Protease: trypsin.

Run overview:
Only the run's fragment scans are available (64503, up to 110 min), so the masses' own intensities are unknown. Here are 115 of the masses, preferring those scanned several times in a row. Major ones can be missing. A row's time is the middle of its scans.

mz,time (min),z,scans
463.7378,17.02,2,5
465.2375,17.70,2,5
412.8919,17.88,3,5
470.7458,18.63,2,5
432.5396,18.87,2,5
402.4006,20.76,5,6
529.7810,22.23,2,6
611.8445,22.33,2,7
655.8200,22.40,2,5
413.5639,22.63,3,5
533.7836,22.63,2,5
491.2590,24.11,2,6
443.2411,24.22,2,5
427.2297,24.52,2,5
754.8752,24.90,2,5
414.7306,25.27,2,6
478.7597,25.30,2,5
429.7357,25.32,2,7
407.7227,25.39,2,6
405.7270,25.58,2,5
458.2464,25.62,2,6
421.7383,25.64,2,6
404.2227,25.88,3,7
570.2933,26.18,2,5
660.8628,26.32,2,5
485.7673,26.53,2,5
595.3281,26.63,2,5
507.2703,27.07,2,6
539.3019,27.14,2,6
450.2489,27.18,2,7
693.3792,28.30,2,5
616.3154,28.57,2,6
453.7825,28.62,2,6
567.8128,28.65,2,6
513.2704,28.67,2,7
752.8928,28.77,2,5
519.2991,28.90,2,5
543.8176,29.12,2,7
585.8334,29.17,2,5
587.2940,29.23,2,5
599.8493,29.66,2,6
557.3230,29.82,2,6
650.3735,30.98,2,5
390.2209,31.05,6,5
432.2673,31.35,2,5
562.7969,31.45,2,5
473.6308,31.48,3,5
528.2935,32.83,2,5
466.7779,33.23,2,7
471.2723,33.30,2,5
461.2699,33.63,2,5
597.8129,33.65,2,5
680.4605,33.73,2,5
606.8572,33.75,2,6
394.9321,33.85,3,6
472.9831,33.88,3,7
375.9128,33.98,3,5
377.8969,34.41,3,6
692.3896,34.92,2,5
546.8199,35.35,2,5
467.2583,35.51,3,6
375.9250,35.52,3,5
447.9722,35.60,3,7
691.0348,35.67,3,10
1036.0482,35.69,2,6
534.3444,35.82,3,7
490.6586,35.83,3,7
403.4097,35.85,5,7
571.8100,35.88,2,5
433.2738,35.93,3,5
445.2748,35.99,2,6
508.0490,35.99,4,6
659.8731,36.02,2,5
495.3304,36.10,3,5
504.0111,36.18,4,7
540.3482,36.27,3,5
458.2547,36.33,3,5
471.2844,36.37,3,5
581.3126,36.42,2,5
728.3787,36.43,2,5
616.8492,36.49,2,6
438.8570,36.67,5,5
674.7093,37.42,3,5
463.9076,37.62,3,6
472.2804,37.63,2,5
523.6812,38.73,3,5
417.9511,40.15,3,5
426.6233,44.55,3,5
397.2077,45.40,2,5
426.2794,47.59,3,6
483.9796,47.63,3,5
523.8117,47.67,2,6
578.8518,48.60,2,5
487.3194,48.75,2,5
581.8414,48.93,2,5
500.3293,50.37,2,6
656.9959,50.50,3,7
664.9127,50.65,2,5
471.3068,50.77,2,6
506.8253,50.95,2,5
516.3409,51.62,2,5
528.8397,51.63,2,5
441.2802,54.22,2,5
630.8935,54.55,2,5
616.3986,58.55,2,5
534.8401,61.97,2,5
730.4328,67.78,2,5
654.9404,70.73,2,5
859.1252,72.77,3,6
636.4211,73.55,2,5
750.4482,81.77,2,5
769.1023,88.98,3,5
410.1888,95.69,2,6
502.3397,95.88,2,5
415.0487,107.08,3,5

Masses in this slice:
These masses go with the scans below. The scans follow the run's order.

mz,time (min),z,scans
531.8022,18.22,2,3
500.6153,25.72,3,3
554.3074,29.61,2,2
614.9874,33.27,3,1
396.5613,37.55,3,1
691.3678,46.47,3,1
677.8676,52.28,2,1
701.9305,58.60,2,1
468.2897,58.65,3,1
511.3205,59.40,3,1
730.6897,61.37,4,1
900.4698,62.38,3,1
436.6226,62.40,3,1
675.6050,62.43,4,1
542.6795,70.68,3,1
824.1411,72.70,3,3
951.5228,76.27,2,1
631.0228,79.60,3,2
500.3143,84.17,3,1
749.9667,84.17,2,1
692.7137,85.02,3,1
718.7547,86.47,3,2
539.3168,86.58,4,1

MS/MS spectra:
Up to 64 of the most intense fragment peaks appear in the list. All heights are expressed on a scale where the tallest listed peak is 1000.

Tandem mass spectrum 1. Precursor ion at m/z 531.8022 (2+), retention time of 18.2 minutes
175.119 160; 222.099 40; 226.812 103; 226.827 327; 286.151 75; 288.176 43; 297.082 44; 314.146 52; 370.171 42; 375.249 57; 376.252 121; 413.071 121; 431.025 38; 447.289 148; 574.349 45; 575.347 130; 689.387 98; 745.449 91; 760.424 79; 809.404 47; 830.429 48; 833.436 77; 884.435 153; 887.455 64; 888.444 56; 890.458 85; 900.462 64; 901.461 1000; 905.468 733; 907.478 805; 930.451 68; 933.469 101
Assignments: 175.12: y1 +R, 376.25: b1 +[+304.2071]-A, 447.29: b2 +A, 575.35: b3 +Q, 689.39: b4 +N, 760.42: b5 +A, 286.15: y2-NH3
Peptide candidates:
* [+304.2071]-AAQNAQR 99%

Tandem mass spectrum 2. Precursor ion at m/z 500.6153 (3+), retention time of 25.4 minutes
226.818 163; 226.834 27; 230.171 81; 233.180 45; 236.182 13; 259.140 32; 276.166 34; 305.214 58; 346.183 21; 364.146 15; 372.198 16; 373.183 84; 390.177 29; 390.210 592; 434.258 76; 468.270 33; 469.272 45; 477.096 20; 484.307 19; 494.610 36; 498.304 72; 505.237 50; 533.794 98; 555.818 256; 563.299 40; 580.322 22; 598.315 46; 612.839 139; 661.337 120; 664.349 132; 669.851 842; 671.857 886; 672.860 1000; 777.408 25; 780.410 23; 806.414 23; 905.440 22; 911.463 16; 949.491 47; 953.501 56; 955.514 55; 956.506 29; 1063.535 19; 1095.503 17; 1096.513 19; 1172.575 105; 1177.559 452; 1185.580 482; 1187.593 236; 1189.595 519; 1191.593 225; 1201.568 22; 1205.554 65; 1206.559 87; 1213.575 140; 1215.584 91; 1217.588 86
Assignments: 276.17: y2 +TR, 390.21: y3 +N, 505.24: y4 +D, 469.27: y5 2+ +K[+304.2071], 533.79: y6 2+ +E, 434.26: b1 +[+304.2071]-E, 563.30: b2 +E, 498.30: b3 2+ +K[+304.2071], 555.82: b4 2+ +D, 612.84: b5 2+ +N, 259.14: y2-NH3, 372.20: y3-H2O, 373.18: y3-NH3, 494.61: precursor-H2O 3+, 305.21: whole tag
Peptide candidates:
* [+304.2071]-EEK[+304.2071]DNTR 99%

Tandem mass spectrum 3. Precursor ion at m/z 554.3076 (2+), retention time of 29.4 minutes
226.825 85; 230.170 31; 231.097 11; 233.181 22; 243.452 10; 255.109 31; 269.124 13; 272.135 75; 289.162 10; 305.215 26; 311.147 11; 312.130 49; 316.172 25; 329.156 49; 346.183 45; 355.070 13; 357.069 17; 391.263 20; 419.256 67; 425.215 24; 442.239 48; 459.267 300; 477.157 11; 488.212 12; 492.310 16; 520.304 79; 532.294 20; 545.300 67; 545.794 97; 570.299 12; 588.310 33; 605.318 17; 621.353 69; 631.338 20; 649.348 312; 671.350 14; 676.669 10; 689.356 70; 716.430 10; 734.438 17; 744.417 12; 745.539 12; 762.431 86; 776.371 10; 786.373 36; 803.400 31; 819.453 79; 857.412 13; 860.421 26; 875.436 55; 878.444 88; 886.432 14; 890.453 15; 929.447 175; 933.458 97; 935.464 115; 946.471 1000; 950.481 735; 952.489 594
Assignments: 289.16: y2 +NR, 346.18: y3 +G, 459.27: y4 +L, 588.31: y5 +E, 689.36: y6 +T, 419.26: b1 +[+304.2071]-N, 520.30: b2 +T, 649.35: b3 +E, 762.43: b4 +L, 819.45: b5 +G, 272.14: y2-NH3, 329.16: y3-NH3, 442.24: y4-NH3, 570.30: y5-H2O, 671.35: y6-H2O, 631.34: b3-H2O, 744.42: b4-H2O, 391.26: a1, 492.31: a2, 621.35: a3, 734.44: a4, 545.30: precursor-H2O 2+, 545.79: precursor-NH3 2+, 305.22: whole tag
Peptide candidates:
* [+304.2071]-NTELGNR 99%

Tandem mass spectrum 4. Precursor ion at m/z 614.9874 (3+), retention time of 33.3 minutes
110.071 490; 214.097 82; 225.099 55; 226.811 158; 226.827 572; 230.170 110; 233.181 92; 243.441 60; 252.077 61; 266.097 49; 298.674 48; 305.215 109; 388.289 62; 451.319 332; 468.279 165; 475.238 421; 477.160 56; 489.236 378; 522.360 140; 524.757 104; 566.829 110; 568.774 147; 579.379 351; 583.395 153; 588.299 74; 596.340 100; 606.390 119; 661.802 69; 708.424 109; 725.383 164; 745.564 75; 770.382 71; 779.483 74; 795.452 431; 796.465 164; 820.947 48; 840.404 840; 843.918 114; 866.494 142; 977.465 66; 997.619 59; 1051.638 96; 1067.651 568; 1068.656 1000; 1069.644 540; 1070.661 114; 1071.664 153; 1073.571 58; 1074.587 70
Assignments: 451.32: y1 +K[+304.2071], 522.36: y2 +A, 579.38: y3 +G, 708.42: y4 +E, 795.45: y5 +S, 866.49: y6 +A, 468.28: b1 +[+304.2071]-Y, 596.34: b2 +Q, 725.38: b3 +E, 840.40: b4 +D, 977.47: b5 +H, 489.24: b5 2+, 524.76: b6 2+ +A, 110.07: immonium H, 305.22: whole tag
Peptide candidates:
* [+304.2071]-YQEDHASEGAK[+304.2071] 99%

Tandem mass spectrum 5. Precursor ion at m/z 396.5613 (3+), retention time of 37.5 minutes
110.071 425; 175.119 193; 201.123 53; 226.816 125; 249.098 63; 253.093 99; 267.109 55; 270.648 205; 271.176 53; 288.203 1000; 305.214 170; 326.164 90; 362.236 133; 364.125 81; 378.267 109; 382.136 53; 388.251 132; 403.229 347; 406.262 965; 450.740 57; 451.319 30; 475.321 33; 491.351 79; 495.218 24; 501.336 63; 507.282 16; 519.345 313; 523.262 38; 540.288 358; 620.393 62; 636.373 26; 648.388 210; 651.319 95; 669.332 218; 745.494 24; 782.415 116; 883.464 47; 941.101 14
Assignments: 175.12: y1 +R, 288.20: y2 +L, 403.23: y3 +D, 540.29: y4 +H, 270.65: y4 2+, 669.33: y5 +E, 782.42: y6 +I, 406.26: b1 +[+304.2071]-T, 519.35: b2 +I, 648.39: b3 +E, 450.74: b5 2+ +HD, 507.28: b6 2+ +L, 271.18: y2-NH3, 523.26: y4-NH3, 651.32: y5-H2O, 326.16: y5-H2O 2+, 501.34: b2-H2O, 378.27: a1, 491.35: a2, 620.39: a3, 249.10: internal-EH-H2O, 253.09: internal-HD, 267.11: internal-EH, 364.13: internal-EHD-H2O, 382.14: internal-EHD, 495.22: internal-IEHD, 110.07: immonium H, 305.21: whole tag
Peptide candidates:
* [+304.2071]-TIEHDLR 99%

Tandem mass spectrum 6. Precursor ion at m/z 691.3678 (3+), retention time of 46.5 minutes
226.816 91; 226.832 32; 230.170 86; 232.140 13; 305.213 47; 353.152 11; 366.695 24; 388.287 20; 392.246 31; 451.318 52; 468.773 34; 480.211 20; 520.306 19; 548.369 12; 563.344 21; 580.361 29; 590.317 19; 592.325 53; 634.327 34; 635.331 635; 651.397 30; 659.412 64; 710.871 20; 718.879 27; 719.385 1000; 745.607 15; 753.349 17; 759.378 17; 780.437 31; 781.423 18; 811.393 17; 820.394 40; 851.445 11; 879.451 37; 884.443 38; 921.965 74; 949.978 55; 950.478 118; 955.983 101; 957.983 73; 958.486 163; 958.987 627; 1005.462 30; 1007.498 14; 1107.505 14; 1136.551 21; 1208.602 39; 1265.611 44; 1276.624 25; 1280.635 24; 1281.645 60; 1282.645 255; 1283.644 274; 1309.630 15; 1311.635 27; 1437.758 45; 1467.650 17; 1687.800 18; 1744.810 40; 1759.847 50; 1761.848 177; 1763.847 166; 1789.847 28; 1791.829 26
Assignments: 451.32: y1 +K[+304.2071], 580.36: y2 +E, 651.40: y3 +A, 780.44: y4 +E, 468.77: y5 2+ +R, 1437.76: y9, 719.39: y9 2+, 392.25: b1 +[+304.2071]-S, 520.31: b2 +Q, 635.33: b3 +D, 879.45: b5 +PF, 1136.55: b7 +QE, 811.39: b11 2+, 710.87: y9-NH3 2+, 305.21: whole tag
Peptide candidates:
* [+304.2071]-SQDPFQEREAEK[+304.2071] 99%

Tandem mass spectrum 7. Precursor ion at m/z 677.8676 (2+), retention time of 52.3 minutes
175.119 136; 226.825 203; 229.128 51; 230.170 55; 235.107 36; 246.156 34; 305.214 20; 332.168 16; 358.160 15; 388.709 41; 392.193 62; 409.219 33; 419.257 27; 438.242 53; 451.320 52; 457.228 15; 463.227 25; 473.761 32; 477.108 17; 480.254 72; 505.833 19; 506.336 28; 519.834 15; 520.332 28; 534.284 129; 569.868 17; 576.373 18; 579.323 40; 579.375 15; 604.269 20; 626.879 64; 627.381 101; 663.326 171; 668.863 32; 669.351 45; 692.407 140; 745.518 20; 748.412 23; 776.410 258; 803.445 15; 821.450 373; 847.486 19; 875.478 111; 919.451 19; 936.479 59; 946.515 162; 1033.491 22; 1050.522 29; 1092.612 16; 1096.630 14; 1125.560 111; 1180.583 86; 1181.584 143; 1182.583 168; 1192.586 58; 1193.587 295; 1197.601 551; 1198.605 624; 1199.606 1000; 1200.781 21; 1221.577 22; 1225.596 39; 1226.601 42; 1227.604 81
Assignments: 175.12: y1 +R, 246.16: y2 +A, 409.22: y3 +Y, 480.25: y4 +A, 579.32: y5 +V, 692.41: y6 +L, 821.45: y7 +E, 936.48: y8 +D, 419.26: b1 +[+304.2071]-N, 534.28: b2 +D, 663.33: b3 +E, 776.41: b4 +L, 875.48: b5 +V, 946.52: b6 +A, 229.13: y2-NH3, 392.19: y3-NH3, 463.23: y4-NH3, 803.45: y7-H2O, 919.45: y8-NH3, 748.41: a4, 847.49: a5, 668.86: precursor-H2O 2+, 669.35: precursor-NH3 2+, 358.16: internal-DEL, 457.23: internal-DELV, 305.21: whole tag
Peptide candidates:
* [+304.2071]-NDELVAYAR 99%

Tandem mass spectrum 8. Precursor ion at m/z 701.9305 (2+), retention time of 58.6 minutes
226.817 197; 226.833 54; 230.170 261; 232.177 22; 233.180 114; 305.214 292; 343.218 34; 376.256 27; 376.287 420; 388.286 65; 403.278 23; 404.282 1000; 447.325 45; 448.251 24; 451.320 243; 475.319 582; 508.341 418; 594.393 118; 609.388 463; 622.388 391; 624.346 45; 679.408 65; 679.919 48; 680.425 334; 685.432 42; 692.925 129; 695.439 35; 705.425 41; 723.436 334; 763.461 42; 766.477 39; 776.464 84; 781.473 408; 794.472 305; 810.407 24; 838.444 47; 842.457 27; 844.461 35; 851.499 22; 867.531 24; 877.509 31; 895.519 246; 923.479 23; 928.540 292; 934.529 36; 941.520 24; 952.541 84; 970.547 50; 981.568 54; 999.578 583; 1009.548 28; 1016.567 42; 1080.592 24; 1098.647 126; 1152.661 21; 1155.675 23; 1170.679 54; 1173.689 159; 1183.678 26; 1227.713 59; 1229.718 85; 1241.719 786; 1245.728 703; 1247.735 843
Assignments: 451.32: y1 +K[+304.2071], 508.34: y2 +G, 609.39: y3 +T, 680.43: y4 +A, 781.47: y5 +T, 928.54: y6 +F, 999.58: y7 +A, 404.28: b1 +[+304.2071]-V, 475.32: b2 +A, 622.39: b3 +F, 723.44: b4 +T, 794.47: b5 +A, 895.52: b6 +T, 952.54: b7 +G, 763.46: y5-H2O, 981.57: y7-H2O, 705.43: b4-H2O, 776.46: b5-H2O, 877.51: b6-H2O, 934.53: b7-H2O, 376.29: a1, 447.33: a2, 594.39: a3, 695.44: a4, 766.48: a5, 692.93: precursor-H2O 2+, 305.21: whole tag
Peptide candidates:
* [+304.2071]-VAFTATGK[+304.2071] 99%

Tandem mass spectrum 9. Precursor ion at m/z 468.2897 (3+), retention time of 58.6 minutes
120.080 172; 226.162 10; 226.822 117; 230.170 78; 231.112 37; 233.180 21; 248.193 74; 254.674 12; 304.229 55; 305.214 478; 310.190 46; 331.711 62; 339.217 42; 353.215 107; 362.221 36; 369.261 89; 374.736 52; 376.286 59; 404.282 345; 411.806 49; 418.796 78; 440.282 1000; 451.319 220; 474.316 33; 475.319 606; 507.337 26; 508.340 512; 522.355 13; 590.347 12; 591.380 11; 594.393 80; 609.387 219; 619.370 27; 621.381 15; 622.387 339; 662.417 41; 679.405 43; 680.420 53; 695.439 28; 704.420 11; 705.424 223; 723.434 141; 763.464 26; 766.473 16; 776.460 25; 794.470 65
Same neutral mass as scan 8, at another charge and at about the same time. Shared peaks include that scan's b2, b3, b4, b5, y1, y2, y3 and y4.
Assignments: 451.32: y1 +K[+304.2071], 226.16: y1 2+, 508.34: y2 +G, 254.67: y2 2+, 609.39: y3 +T, 680.42: y4 +A, 404.28: b1 +[+304.2071]-V, 475.32: b2 +A, 622.39: b3 +F, 723.43: b4 +T, 794.47: b5 +A, 591.38: y3-H2O, 662.42: y4-H2O, 331.71: y4-H2O 2+, 763.46: y5-H2O, 705.42: b4-H2O, 776.46: b5-H2O, 376.29: a1, 594.39: a3, 695.44: a4, 766.47: a5, 120.08: immonium F, 305.21: whole tag
Peptide candidates:
* [+304.2071]-VAFTATGK[+304.2071] 99%

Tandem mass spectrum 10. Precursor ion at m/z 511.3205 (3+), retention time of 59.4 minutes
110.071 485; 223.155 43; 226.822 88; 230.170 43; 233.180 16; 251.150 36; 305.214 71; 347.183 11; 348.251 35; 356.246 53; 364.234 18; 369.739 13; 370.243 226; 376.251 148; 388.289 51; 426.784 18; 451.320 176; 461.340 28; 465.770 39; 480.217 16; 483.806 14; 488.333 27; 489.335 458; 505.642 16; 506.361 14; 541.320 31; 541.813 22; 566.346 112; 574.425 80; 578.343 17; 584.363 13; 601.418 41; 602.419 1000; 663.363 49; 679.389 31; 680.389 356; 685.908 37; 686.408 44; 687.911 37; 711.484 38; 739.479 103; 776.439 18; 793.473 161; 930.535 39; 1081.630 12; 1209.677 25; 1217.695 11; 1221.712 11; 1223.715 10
Assignments: 451.32: y1 +K[+304.2071], 566.35: y2 +D, 680.39: y3 +N, 793.47: y4 +I, 930.54: y5 +H, 465.77: y5 2+, 376.25: b1 +[+304.2071]-A, 489.34: b2 +L, 602.42: b3 +L, 739.48: b4 +H, 370.24: b4 2+, 426.78: b5 2+ +I, 483.81: b6 2+ +N, 1081.63: b7 +D, 541.32: b7 2+, 663.36: y3-NH3, 776.44: y4-NH3, 461.34: a2, 574.43: a3, 711.48: a4, 505.64: precursor-NH3 3+, 223.16: internal-LH-CO, 251.15: internal-LH, 364.23: internal-LLH, 480.22: internal-HIND, 110.07: immonium H, 305.21: whole tag
Peptide candidates:
* [+304.2071]-ALLHINDK[+304.2071] 99%

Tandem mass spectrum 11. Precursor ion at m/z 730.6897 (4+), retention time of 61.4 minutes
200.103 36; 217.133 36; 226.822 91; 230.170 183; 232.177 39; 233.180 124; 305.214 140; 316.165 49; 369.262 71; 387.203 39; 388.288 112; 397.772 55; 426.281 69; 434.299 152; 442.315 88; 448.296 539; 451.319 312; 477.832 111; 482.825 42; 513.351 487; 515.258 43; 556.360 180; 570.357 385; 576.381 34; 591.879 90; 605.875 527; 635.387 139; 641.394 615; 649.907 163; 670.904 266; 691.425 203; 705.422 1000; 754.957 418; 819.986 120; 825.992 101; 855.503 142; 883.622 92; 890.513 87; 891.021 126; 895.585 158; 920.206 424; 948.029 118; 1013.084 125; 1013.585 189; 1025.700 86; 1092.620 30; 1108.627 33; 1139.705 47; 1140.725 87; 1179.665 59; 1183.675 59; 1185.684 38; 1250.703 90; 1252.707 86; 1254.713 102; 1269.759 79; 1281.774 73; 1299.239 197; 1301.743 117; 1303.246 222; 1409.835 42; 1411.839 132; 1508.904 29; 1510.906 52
Assignments: 451.32: y1 +K[+304.2071], 883.62: y2 +K[+304.2071], 442.32: y2 2+, 477.83: y3 2+ +A, 1025.70: y4 +A, 513.35: y4 2+, 1140.73: y5 +D, 1269.76: y6 +E, 635.39: y6 2+, 670.90: y7 2+ +A, 1411.84: y8 +A, 1510.91: y9 +V, 819.99: y10 2+ +Q, 855.50: y11 2+ +A, 891.02: y12 2+ +A, 1013.08: y14 2+ +PF, 369.26: b1 2+ +[+304.2071]-K[+304.2071], 397.77: b2 2+ +G, 895.59: b3 +T, 448.30: b3 2+, 1139.71: b5 +PF, 570.36: b5 2+, 605.88: b6 2+ +A, 1281.77: b7 +A, 641.39: b7 2+, 1409.84: b8 +Q, 705.42: b8 2+, 1508.90: b9 +V, 754.96: b9 2+, 825.99: b11 2+ +AA, 890.51: b12 2+ +E, 948.03: b13 2+ +D, 200.10: internal-AQ, 316.17: internal-PFA, 387.20: internal-PFAA, 515.26: internal-PFAAQ, 305.21: whole tag, 1013.59: y14 2+ iso1
Peptide candidates:
* [+304.2071]-K[+304.2071]GTPFAAQVAAEDAAK[+304.2071]K[+304.2071] 99%

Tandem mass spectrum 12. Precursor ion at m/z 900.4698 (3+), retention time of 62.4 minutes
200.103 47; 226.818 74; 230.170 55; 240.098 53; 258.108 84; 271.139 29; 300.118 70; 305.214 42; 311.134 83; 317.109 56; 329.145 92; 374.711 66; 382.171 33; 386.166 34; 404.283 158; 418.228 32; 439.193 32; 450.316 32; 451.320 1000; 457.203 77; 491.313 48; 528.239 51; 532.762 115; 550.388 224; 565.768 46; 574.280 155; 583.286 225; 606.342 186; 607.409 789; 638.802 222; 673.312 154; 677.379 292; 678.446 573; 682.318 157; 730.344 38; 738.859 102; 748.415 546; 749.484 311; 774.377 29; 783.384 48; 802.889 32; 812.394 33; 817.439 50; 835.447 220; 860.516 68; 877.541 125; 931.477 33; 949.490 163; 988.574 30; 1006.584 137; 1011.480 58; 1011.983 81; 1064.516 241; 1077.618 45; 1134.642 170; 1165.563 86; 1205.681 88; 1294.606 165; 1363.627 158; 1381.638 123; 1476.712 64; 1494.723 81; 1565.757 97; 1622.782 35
Assignments: 451.32: y1 +K[+304.2071], 550.39: y2 +V, 607.41: y3 +G, 678.45: y4 +A, 749.48: y5 +A, 877.54: y6 +Q, 1006.58: y7 +E, 1077.62: y8 +A, 1134.64: y9 +G, 1205.68: y10 +A, 404.28: b1 +[+304.2071]-V, 491.31: b2 +S, 606.34: b3 +D, 677.38: b4 +A, 748.42: b5 +A, 835.45: b6 +S, 949.49: b7 +N, 1064.52: b8 +D, 1165.56: b9 +T, 1294.61: b10 +E, 1381.64: b11 +S, 1494.72: b12 +L, 1565.76: b13 +A, 1622.78: b14 +G, 860.52: y6-NH3, 988.57: y7-H2O, 817.44: b6-H2O, 931.48: b7-H2O, 1363.63: b11-H2O, 1476.71: b12-H2O, 200.10: internal-QA, 240.10: internal-EQ-H2O, 258.11: internal-EQ, 271.14: internal-QAA, 311.13: internal-AEQ-H2O, 317.11: internal-SND, 329.15: internal-AEQ, 386.17: internal-GAEQ, 305.21: whole tag
Peptide candidates:
* [+304.2071]-VSDAASNDTESLAGAEQAAGVK[+304.2071] 99%

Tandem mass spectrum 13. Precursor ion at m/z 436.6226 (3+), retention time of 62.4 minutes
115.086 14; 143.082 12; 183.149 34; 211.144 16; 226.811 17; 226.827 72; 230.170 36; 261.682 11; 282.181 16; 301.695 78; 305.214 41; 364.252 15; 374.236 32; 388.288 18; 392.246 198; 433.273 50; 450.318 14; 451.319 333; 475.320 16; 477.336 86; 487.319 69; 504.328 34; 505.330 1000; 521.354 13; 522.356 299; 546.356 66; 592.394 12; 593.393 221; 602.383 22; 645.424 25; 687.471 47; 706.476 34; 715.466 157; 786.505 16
Assignments: 451.32: y1 +K[+304.2071], 522.36: y2 +A, 261.68: y2 2+, 593.39: y3 +A, 706.48: y4 +L, 392.25: b1 +[+304.2071]-S, 505.33: b2 +L, 602.38: b3 +P, 715.47: b4 +L, 786.51: b5 +A, 487.32: b2-H2O, 364.25: a1, 477.34: a2, 687.47: a4, 115.09: internal-AA-CO, 143.08: internal-AA, 183.15: internal-LP-CO, 211.14: internal-LP, 282.18: internal-PLA, 305.21: whole tag
Peptide candidates:
* [+304.2071]-SLPLAAK[+304.2071] 99%

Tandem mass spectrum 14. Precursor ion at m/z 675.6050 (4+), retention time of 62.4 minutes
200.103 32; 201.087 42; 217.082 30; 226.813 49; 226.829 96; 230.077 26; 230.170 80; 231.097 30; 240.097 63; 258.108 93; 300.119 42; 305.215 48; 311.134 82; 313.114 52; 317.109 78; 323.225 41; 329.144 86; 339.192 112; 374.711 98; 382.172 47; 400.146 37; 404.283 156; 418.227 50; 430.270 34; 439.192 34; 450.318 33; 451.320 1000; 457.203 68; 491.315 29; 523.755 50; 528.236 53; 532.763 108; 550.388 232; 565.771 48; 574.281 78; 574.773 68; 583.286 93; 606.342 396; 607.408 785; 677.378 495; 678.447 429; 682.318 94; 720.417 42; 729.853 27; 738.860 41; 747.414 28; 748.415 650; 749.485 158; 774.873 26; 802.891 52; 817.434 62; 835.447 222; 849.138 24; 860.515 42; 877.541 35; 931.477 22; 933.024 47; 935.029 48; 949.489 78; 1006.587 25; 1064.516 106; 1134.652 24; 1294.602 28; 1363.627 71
The same neutral mass as scan 12, at another charge and at about the same time. Shared peaks include scan 12's y1, y2, y3, y4, y5, y6, y7 and y9.
Assignments: 451.32: y1 +K[+304.2071], 550.39: y2 +V, 607.41: y3 +G, 678.45: y4 +A, 749.49: y5 +A, 877.54: y6 +Q, 1006.59: y7 +E, 1134.65: y9 +GA, 404.28: b1 +[+304.2071]-V, 491.32: b2 +S, 606.34: b3 +D, 677.38: b4 +A, 748.42: b5 +A, 835.45: b6 +S, 949.49: b7 +N, 1064.52: b8 +D, 1294.60: b10 +TE, 860.52: y6-NH3, 817.43: b6-H2O, 931.48: b7-H2O, 1363.63: b11-H2O, 720.42: a5, 200.10: internal-QA, 201.09: internal-AE, 217.08: internal-DT, 230.08: internal-ND, 231.10: internal-TE, 240.10: internal-EQ-H2O, 258.11: internal-EQ, 311.13: internal-AEQ-H2O, 317.11: internal-SND, 329.14: internal-AEQ, 305.22: whole tag
Peptide candidates:
* [+304.2071]-VSDAASNDTESLAGAEQAAGVK[+304.2071] 99%

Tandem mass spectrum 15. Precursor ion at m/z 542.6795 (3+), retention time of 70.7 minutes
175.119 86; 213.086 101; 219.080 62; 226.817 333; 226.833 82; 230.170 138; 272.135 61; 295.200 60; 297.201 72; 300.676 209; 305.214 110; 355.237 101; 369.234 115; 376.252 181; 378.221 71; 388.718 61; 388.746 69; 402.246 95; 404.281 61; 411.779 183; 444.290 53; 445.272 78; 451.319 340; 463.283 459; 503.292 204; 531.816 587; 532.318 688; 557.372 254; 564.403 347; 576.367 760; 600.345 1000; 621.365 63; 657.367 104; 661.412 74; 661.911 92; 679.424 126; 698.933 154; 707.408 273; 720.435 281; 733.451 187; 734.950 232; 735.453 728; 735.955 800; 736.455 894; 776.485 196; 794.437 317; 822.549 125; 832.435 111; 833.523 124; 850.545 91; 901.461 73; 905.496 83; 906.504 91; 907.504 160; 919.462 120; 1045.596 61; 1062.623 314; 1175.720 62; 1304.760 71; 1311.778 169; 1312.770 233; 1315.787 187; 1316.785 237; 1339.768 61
Assignments: 451.32: y1 +K[+304.2071], 564.40: y2 +I, 679.42: y3 +D, 776.49: y4 +P, 388.75: y4 2+, 369.23: b3 2+ +[+304.2071]-RLY, 850.55: b4 +L, 1062.62: b6 +PD, 531.82: b6 2+, 557.37: b2-NH3, 720.44: b3-NH3, 833.52: b4-NH3, 1045.60: b6-NH3, 822.55: a4, 305.21: whole tag, 532.32: b6 2+ iso1
Peptide candidates:
* [+304.2071]-RLYLPDIK[+304.2071] 98%
Further peaks fit a co-eluting peptide: [+304.2071]-ASLMSMTPTLNR, charge 3, m/z 542.63; its peaks: 175.12: y1, 402.25: y3, 463.28: b2, 503.29: y4, 576.37: b3, 600.35: y5, 707.41: b4, 794.44: b5, 832.44: y7, 919.46: y8

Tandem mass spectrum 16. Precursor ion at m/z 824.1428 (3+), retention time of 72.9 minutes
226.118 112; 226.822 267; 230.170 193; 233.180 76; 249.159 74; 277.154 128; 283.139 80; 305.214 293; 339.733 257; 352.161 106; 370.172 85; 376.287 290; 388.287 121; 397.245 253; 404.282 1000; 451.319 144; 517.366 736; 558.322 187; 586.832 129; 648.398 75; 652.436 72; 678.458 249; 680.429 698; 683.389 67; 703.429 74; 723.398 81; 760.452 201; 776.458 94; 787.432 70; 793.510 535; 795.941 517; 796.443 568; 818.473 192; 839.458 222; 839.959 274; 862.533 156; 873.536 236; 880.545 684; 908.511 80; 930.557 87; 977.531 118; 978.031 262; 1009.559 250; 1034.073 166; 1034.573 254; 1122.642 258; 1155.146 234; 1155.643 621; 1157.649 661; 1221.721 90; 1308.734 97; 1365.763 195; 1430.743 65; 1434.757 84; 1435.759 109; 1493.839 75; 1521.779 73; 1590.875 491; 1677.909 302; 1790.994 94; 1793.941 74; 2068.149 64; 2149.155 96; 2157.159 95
Assignments: 678.46: y3 +K[+304.2071]AR, 339.73: y3 2+, 397.25: y4 2+ +D, 908.51: y5 +D, 1009.56: y6 +T, 1122.64: y7 +L, 1221.72: y8 +V, 1308.73: y9 +S, 1365.76: y10 +G, 683.39: y10 2+, 1590.88: y12 +PQ, 795.94: y12 2+, 839.46: y13 2+ +S, 1790.99: y14 +L, 977.53: y15 2+ +Y, 1034.07: y16 2+ +I, 404.28: b1 +[+304.2071]-V, 517.37: b2 +I, 680.43: b3 +Y, 793.51: b4 +L, 880.55: b5 +S, 776.46: y4-NH3, 787.43: y12-NH3 2+, 862.53: b5-H2O, 376.29: a1, 652.44: a3, 818.47: precursor-NH3 3+, 226.12: internal-PQ, 249.16: internal-IY-CO, 277.15: internal-IY, 283.14: internal-PQG, 370.17: internal-SPQG, 305.21: whole tag, 796.44: y12 2+ iso1, 839.96: y13 2+ iso1, 978.03: y15 2+ iso1, 1034.57: y16 2+ iso1
Peptide candidates:
* [+304.2071]-VIYLSPQGSVLTDDK[+304.2071]AR 99%

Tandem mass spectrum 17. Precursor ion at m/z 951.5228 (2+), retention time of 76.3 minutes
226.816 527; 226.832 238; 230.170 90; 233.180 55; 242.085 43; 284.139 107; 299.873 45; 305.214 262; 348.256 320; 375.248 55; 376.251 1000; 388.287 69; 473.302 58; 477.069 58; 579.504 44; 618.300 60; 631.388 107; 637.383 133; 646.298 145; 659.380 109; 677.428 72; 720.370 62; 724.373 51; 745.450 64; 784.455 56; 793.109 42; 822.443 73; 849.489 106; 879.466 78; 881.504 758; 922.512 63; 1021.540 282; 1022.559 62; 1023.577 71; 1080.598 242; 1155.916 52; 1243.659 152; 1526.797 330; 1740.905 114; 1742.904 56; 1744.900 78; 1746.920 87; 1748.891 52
Assignments: 637.38: y3 +K[+304.2071]GE, 784.46: y4 +F, 881.50: y5 +P, 1023.58: y7 +AA, 1080.60: y8 +G, 1243.66: y9 +Y, 1526.80: y11 +PW, 376.25: b1 +[+304.2071]-A, 473.30: b2 +P, 659.38: b3 +W, 822.44: b4 +Y, 879.47: b5 +G, 1021.54: b7 +AA, 849.49: b10 2+ +PFK[+304.2071], 348.26: a1, 631.39: a3, 284.14: internal-PW, 646.30: internal-PWYGAA, 677.43: internal-PFK[+304.2071], 305.21: whole tag
Peptide candidates:
* [+304.2071]-APWYGAAPFK[+304.2071]GE 99%

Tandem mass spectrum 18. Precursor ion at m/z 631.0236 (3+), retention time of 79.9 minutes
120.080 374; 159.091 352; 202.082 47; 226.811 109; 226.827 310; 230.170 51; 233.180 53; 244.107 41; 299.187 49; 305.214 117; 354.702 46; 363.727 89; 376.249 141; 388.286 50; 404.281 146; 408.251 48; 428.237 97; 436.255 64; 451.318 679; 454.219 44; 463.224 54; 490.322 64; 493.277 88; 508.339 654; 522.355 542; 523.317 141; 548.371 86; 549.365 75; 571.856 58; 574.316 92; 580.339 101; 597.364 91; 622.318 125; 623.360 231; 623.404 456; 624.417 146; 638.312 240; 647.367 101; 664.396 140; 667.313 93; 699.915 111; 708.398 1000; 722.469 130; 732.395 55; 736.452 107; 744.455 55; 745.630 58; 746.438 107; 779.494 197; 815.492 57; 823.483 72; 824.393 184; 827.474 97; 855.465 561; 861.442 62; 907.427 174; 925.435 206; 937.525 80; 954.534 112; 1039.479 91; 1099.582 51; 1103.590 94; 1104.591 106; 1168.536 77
Assignments: 451.32: y1 +K[+304.2071], 508.34: y2 +G, 623.36: y3 +N[+0.9840], 736.45: y4 +L, 823.48: y5 +S, 937.53: y6 +N, 376.25: b1 +[+304.2071]-A, 523.32: b2 +F, 580.34: b3 +G, 708.40: b4 +Q, 855.47: b5 +F, 954.53: b6 +V, 827.47: a5, 202.08: internal-NS, 120.08: immonium F, 305.21: whole tag
Peptide candidates:
* [+304.2071]-AFGQFVNSLN[+0.9840]GK[+304.2071] 99%

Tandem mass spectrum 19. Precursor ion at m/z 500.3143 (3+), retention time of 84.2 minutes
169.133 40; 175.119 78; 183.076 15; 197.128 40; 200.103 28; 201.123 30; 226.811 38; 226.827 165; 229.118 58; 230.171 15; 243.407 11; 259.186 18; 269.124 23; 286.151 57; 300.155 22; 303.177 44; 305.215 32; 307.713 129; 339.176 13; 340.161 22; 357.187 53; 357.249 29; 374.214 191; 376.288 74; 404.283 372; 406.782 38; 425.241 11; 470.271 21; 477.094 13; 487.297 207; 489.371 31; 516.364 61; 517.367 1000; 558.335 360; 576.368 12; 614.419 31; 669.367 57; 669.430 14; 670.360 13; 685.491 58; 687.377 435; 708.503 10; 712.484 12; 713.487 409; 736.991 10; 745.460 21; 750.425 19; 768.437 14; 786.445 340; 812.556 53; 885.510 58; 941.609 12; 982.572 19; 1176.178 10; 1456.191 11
Assignments: 175.12: y1 +R, 303.18: y2 +Q, 374.21: y3 +A, 487.30: y4 +I, 558.34: y5 +A, 687.38: y6 +E, 786.45: y7 +V, 885.51: y8 +V, 982.57: y9 +P, 404.28: b1 +[+304.2071]-V, 517.37: b2 +I, 614.42: b3 +P, 713.49: b4 +V, 812.56: b5 +V, 286.15: y2-NH3, 357.19: y3-NH3, 470.27: y4-NH3, 669.37: y6-H2O, 768.44: y7-H2O, 376.29: a1, 489.37: a2, 685.49: a4, 169.13: internal-PV-CO, 197.13: internal-PV, 200.10: internal-AQ, 201.12: internal-VE-CO, 229.12: internal-VE, 300.16: internal-VEA, 425.24: internal-PVVE, 305.22: whole tag
Peptide candidates:
* [+304.2071]-VIPVVEAIAQR 99%

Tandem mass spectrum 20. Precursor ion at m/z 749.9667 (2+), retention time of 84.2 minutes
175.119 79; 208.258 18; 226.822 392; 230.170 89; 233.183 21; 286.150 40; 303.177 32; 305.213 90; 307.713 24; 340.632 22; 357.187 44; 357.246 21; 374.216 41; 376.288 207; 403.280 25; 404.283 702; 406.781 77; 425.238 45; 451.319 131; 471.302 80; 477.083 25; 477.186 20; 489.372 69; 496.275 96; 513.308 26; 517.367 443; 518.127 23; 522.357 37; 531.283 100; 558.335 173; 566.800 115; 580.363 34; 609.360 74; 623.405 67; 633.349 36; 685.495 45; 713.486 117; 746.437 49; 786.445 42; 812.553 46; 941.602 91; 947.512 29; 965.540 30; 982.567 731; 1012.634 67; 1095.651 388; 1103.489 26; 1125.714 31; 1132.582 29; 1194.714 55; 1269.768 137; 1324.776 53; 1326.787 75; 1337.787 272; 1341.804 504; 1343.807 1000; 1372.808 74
The same neutral mass as scan 19, at another charge and at about the same time. Shared peaks include that scan's b4, b5, y1, y2, y3, y5, y7 and y9.
Assignments: 175.12: y1 +R, 303.18: y2 +Q, 374.22: y3 +A, 558.34: y5 +AI, 786.45: y7 +VE, 982.57: y9 +PV, 1095.65: y10 +I, 404.28: b1 +[+304.2071]-V, 517.37: b2 +I, 713.49: b4 +PV, 812.55: b5 +V, 941.60: b6 +E, 1012.63: b7 +A, 1125.71: b8 +I, 286.15: y2-NH3, 357.19: y3-NH3, 965.54: y9-NH3, 376.29: a1, 489.37: a2, 685.50: a4, 425.24: internal-PVVE, 496.28: internal-PVVEA, 609.36: internal-PVVEAI, 305.21: whole tag
Peptide candidates:
* [+304.2071]-VIPVVEAIAQR 99%

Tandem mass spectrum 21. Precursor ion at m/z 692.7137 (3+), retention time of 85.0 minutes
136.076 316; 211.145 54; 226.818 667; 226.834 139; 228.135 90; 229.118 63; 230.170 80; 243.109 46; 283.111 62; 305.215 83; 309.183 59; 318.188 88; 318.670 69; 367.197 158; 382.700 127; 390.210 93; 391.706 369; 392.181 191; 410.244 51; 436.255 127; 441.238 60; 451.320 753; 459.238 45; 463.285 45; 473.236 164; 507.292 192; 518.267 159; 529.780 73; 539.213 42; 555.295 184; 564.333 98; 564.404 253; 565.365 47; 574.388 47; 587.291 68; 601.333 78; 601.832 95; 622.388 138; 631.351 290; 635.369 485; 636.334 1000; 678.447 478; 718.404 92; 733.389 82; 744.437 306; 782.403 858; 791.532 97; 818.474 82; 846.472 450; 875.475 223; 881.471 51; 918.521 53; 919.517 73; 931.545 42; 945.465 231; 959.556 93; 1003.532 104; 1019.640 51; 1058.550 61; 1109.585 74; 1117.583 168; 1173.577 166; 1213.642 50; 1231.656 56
Assignments: 390.21: y3 +NTR, 518.27: y4 +Q, 631.35: y5 +L, 744.44: y6 +L, 875.48: y7 +M, 1003.53: y8 +Q, 1117.58: y9 +N, 436.26: b1 +[+304.2071]-M, 507.29: b2 +A, 636.33: b3 +E, 733.39: b4 +P, 846.47: b5 +I, 959.56: b6 +L, 1213.64: y10-NH3, 818.47: a5, 305.22: whole tag
Peptide candidates:
* [+304.2071]-MAEPILNQMLLQNTR 99%

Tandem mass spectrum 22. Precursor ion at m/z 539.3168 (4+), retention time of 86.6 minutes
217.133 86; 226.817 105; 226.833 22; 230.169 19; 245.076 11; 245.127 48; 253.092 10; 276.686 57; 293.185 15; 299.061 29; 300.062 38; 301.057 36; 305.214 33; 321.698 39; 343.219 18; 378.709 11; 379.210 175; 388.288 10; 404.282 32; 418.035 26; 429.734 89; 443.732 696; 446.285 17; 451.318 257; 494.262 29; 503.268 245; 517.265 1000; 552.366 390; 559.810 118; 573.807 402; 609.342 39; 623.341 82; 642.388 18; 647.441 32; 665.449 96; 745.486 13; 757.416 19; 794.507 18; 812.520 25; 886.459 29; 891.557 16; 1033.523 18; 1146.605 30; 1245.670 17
Assignments: 451.32: y1 +K[+304.2071], 552.37: y2 +T, 276.69: y2 2+, 665.45: y3 +L, 812.52: y4 +F, 404.28: b1 +[+304.2071]-V, 642.39: b3 +TH, 321.70: b3 2+, 757.42: b4 +D, 379.21: b4 2+, 886.46: b5 +E, 443.73: b5 2+, 1033.52: b6 +F, 517.27: b6 2+, 1146.61: b7 +L, 573.81: b7 2+, 1245.67: b8 +V, 623.34: b8 2+, 647.44: y3-H2O, 794.51: y4-H2O, 891.56: y5-H2O, 446.29: y5-H2O 2+, 217.13: internal-PF-CO, 245.08: internal-DE, 245.13: internal-PF, 253.09: internal-HD, 305.21: whole tag
Peptide candidates:
* [+304.2071]-VTHDEFLVPFLTK[+304.2071] 99%

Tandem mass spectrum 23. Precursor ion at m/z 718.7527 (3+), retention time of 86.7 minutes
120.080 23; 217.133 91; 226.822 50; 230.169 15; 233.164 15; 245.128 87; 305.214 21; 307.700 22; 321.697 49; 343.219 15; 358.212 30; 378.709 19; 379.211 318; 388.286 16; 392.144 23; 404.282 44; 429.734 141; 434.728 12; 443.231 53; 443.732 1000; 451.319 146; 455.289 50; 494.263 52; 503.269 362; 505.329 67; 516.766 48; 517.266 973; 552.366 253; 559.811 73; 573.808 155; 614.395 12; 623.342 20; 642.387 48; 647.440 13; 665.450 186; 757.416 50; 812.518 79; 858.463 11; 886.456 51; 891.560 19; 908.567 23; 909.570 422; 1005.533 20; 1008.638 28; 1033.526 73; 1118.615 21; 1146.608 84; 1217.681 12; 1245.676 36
Same neutral mass as scan 22, at another charge and at about the same time. Recurring here: scan 22's b7, b7 2+, b8, b8 2+, y1, y2, y3 and y4.
Assignments: 451.32: y1 +K[+304.2071], 552.37: y2 +T, 665.45: y3 +L, 812.52: y4 +F, 909.57: y5 +P, 455.29: y5 2+, 1008.64: y6 +V, 404.28: b1 +[+304.2071]-V, 505.33: b2 +T, 642.39: b3 +H, 321.70: b3 2+, 757.42: b4 +D, 379.21: b4 2+, 886.46: b5 +E, 443.73: b5 2+, 1033.53: b6 +F, 517.27: b6 2+, 1146.61: b7 +L, 573.81: b7 2+, 1245.68: b8 +V, 623.34: b8 2+, 647.44: y3-H2O, 891.56: y5-H2O, 434.73: b5-H2O 2+, 614.40: a3, 858.46: a5, 1005.53: a6, 1118.62: a7, 1217.68: a8, 217.13: internal-PF-CO, 245.13: internal-PF, 358.21: internal-PFL, 392.14: internal-DEF, 120.08: immonium F, 305.21: whole tag
Peptide candidates:
* [+304.2071]-VTHDEFLVPFLTK[+304.2071] 99%

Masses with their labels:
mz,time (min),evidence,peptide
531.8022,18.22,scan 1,[+304.2071]-AAQNAQR
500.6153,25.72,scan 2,[+304.2071]-EEK[+304.2071]DNTR
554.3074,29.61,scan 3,[+304.2071]-NTELGNR
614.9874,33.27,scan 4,[+304.2071]-YQEDHASEGAK[+304.2071]
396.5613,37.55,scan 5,[+304.2071]-TIEHDLR
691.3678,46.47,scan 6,[+304.2071]-SQDPFQEREAEK[+304.2071]
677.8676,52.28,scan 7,[+304.2071]-NDELVAYAR
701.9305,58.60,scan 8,[+304.2071]-VAFTATGK[+304.2071]
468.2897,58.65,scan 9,[+304.2071]-VAFTATGK[+304.2071]
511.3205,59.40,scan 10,[+304.2071]-ALLHINDK[+304.2071]
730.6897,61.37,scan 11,[+304.2071]-K[+304.2071]GTPFAAQVAAEDAAK[+304.2071]K[+304.2071]
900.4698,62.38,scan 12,[+304.2071]-VSDAASNDTESLAGAEQAAGVK[+304.2071]
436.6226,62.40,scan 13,[+304.2071]-SLPLAAK[+304.2071]
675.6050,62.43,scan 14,[+304.2071]-VSDAASNDTESLAGAEQAAGVK[+304.2071]
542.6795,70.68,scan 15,[+304.2071]-RLYLPDIK[+304.2071]
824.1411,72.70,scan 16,[+304.2071]-VIYLSPQGSVLTDDK[+304.2071]AR
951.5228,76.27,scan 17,[+304.2071]-APWYGAAPFK[+304.2071]GE
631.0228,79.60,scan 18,[+304.2071]-AFGQFVNSLN[+0.9840]GK[+304.2071]
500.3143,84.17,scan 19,[+304.2071]-VIPVVEAIAQR
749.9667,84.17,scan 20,[+304.2071]-VIPVVEAIAQR
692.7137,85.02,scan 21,[+304.2071]-MAEPILNQMLLQNTR
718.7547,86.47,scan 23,[+304.2071]-VTHDEFLVPFLTK[+304.2071]
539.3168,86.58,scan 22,[+304.2071]-VTHDEFLVPFLTK[+304.2071]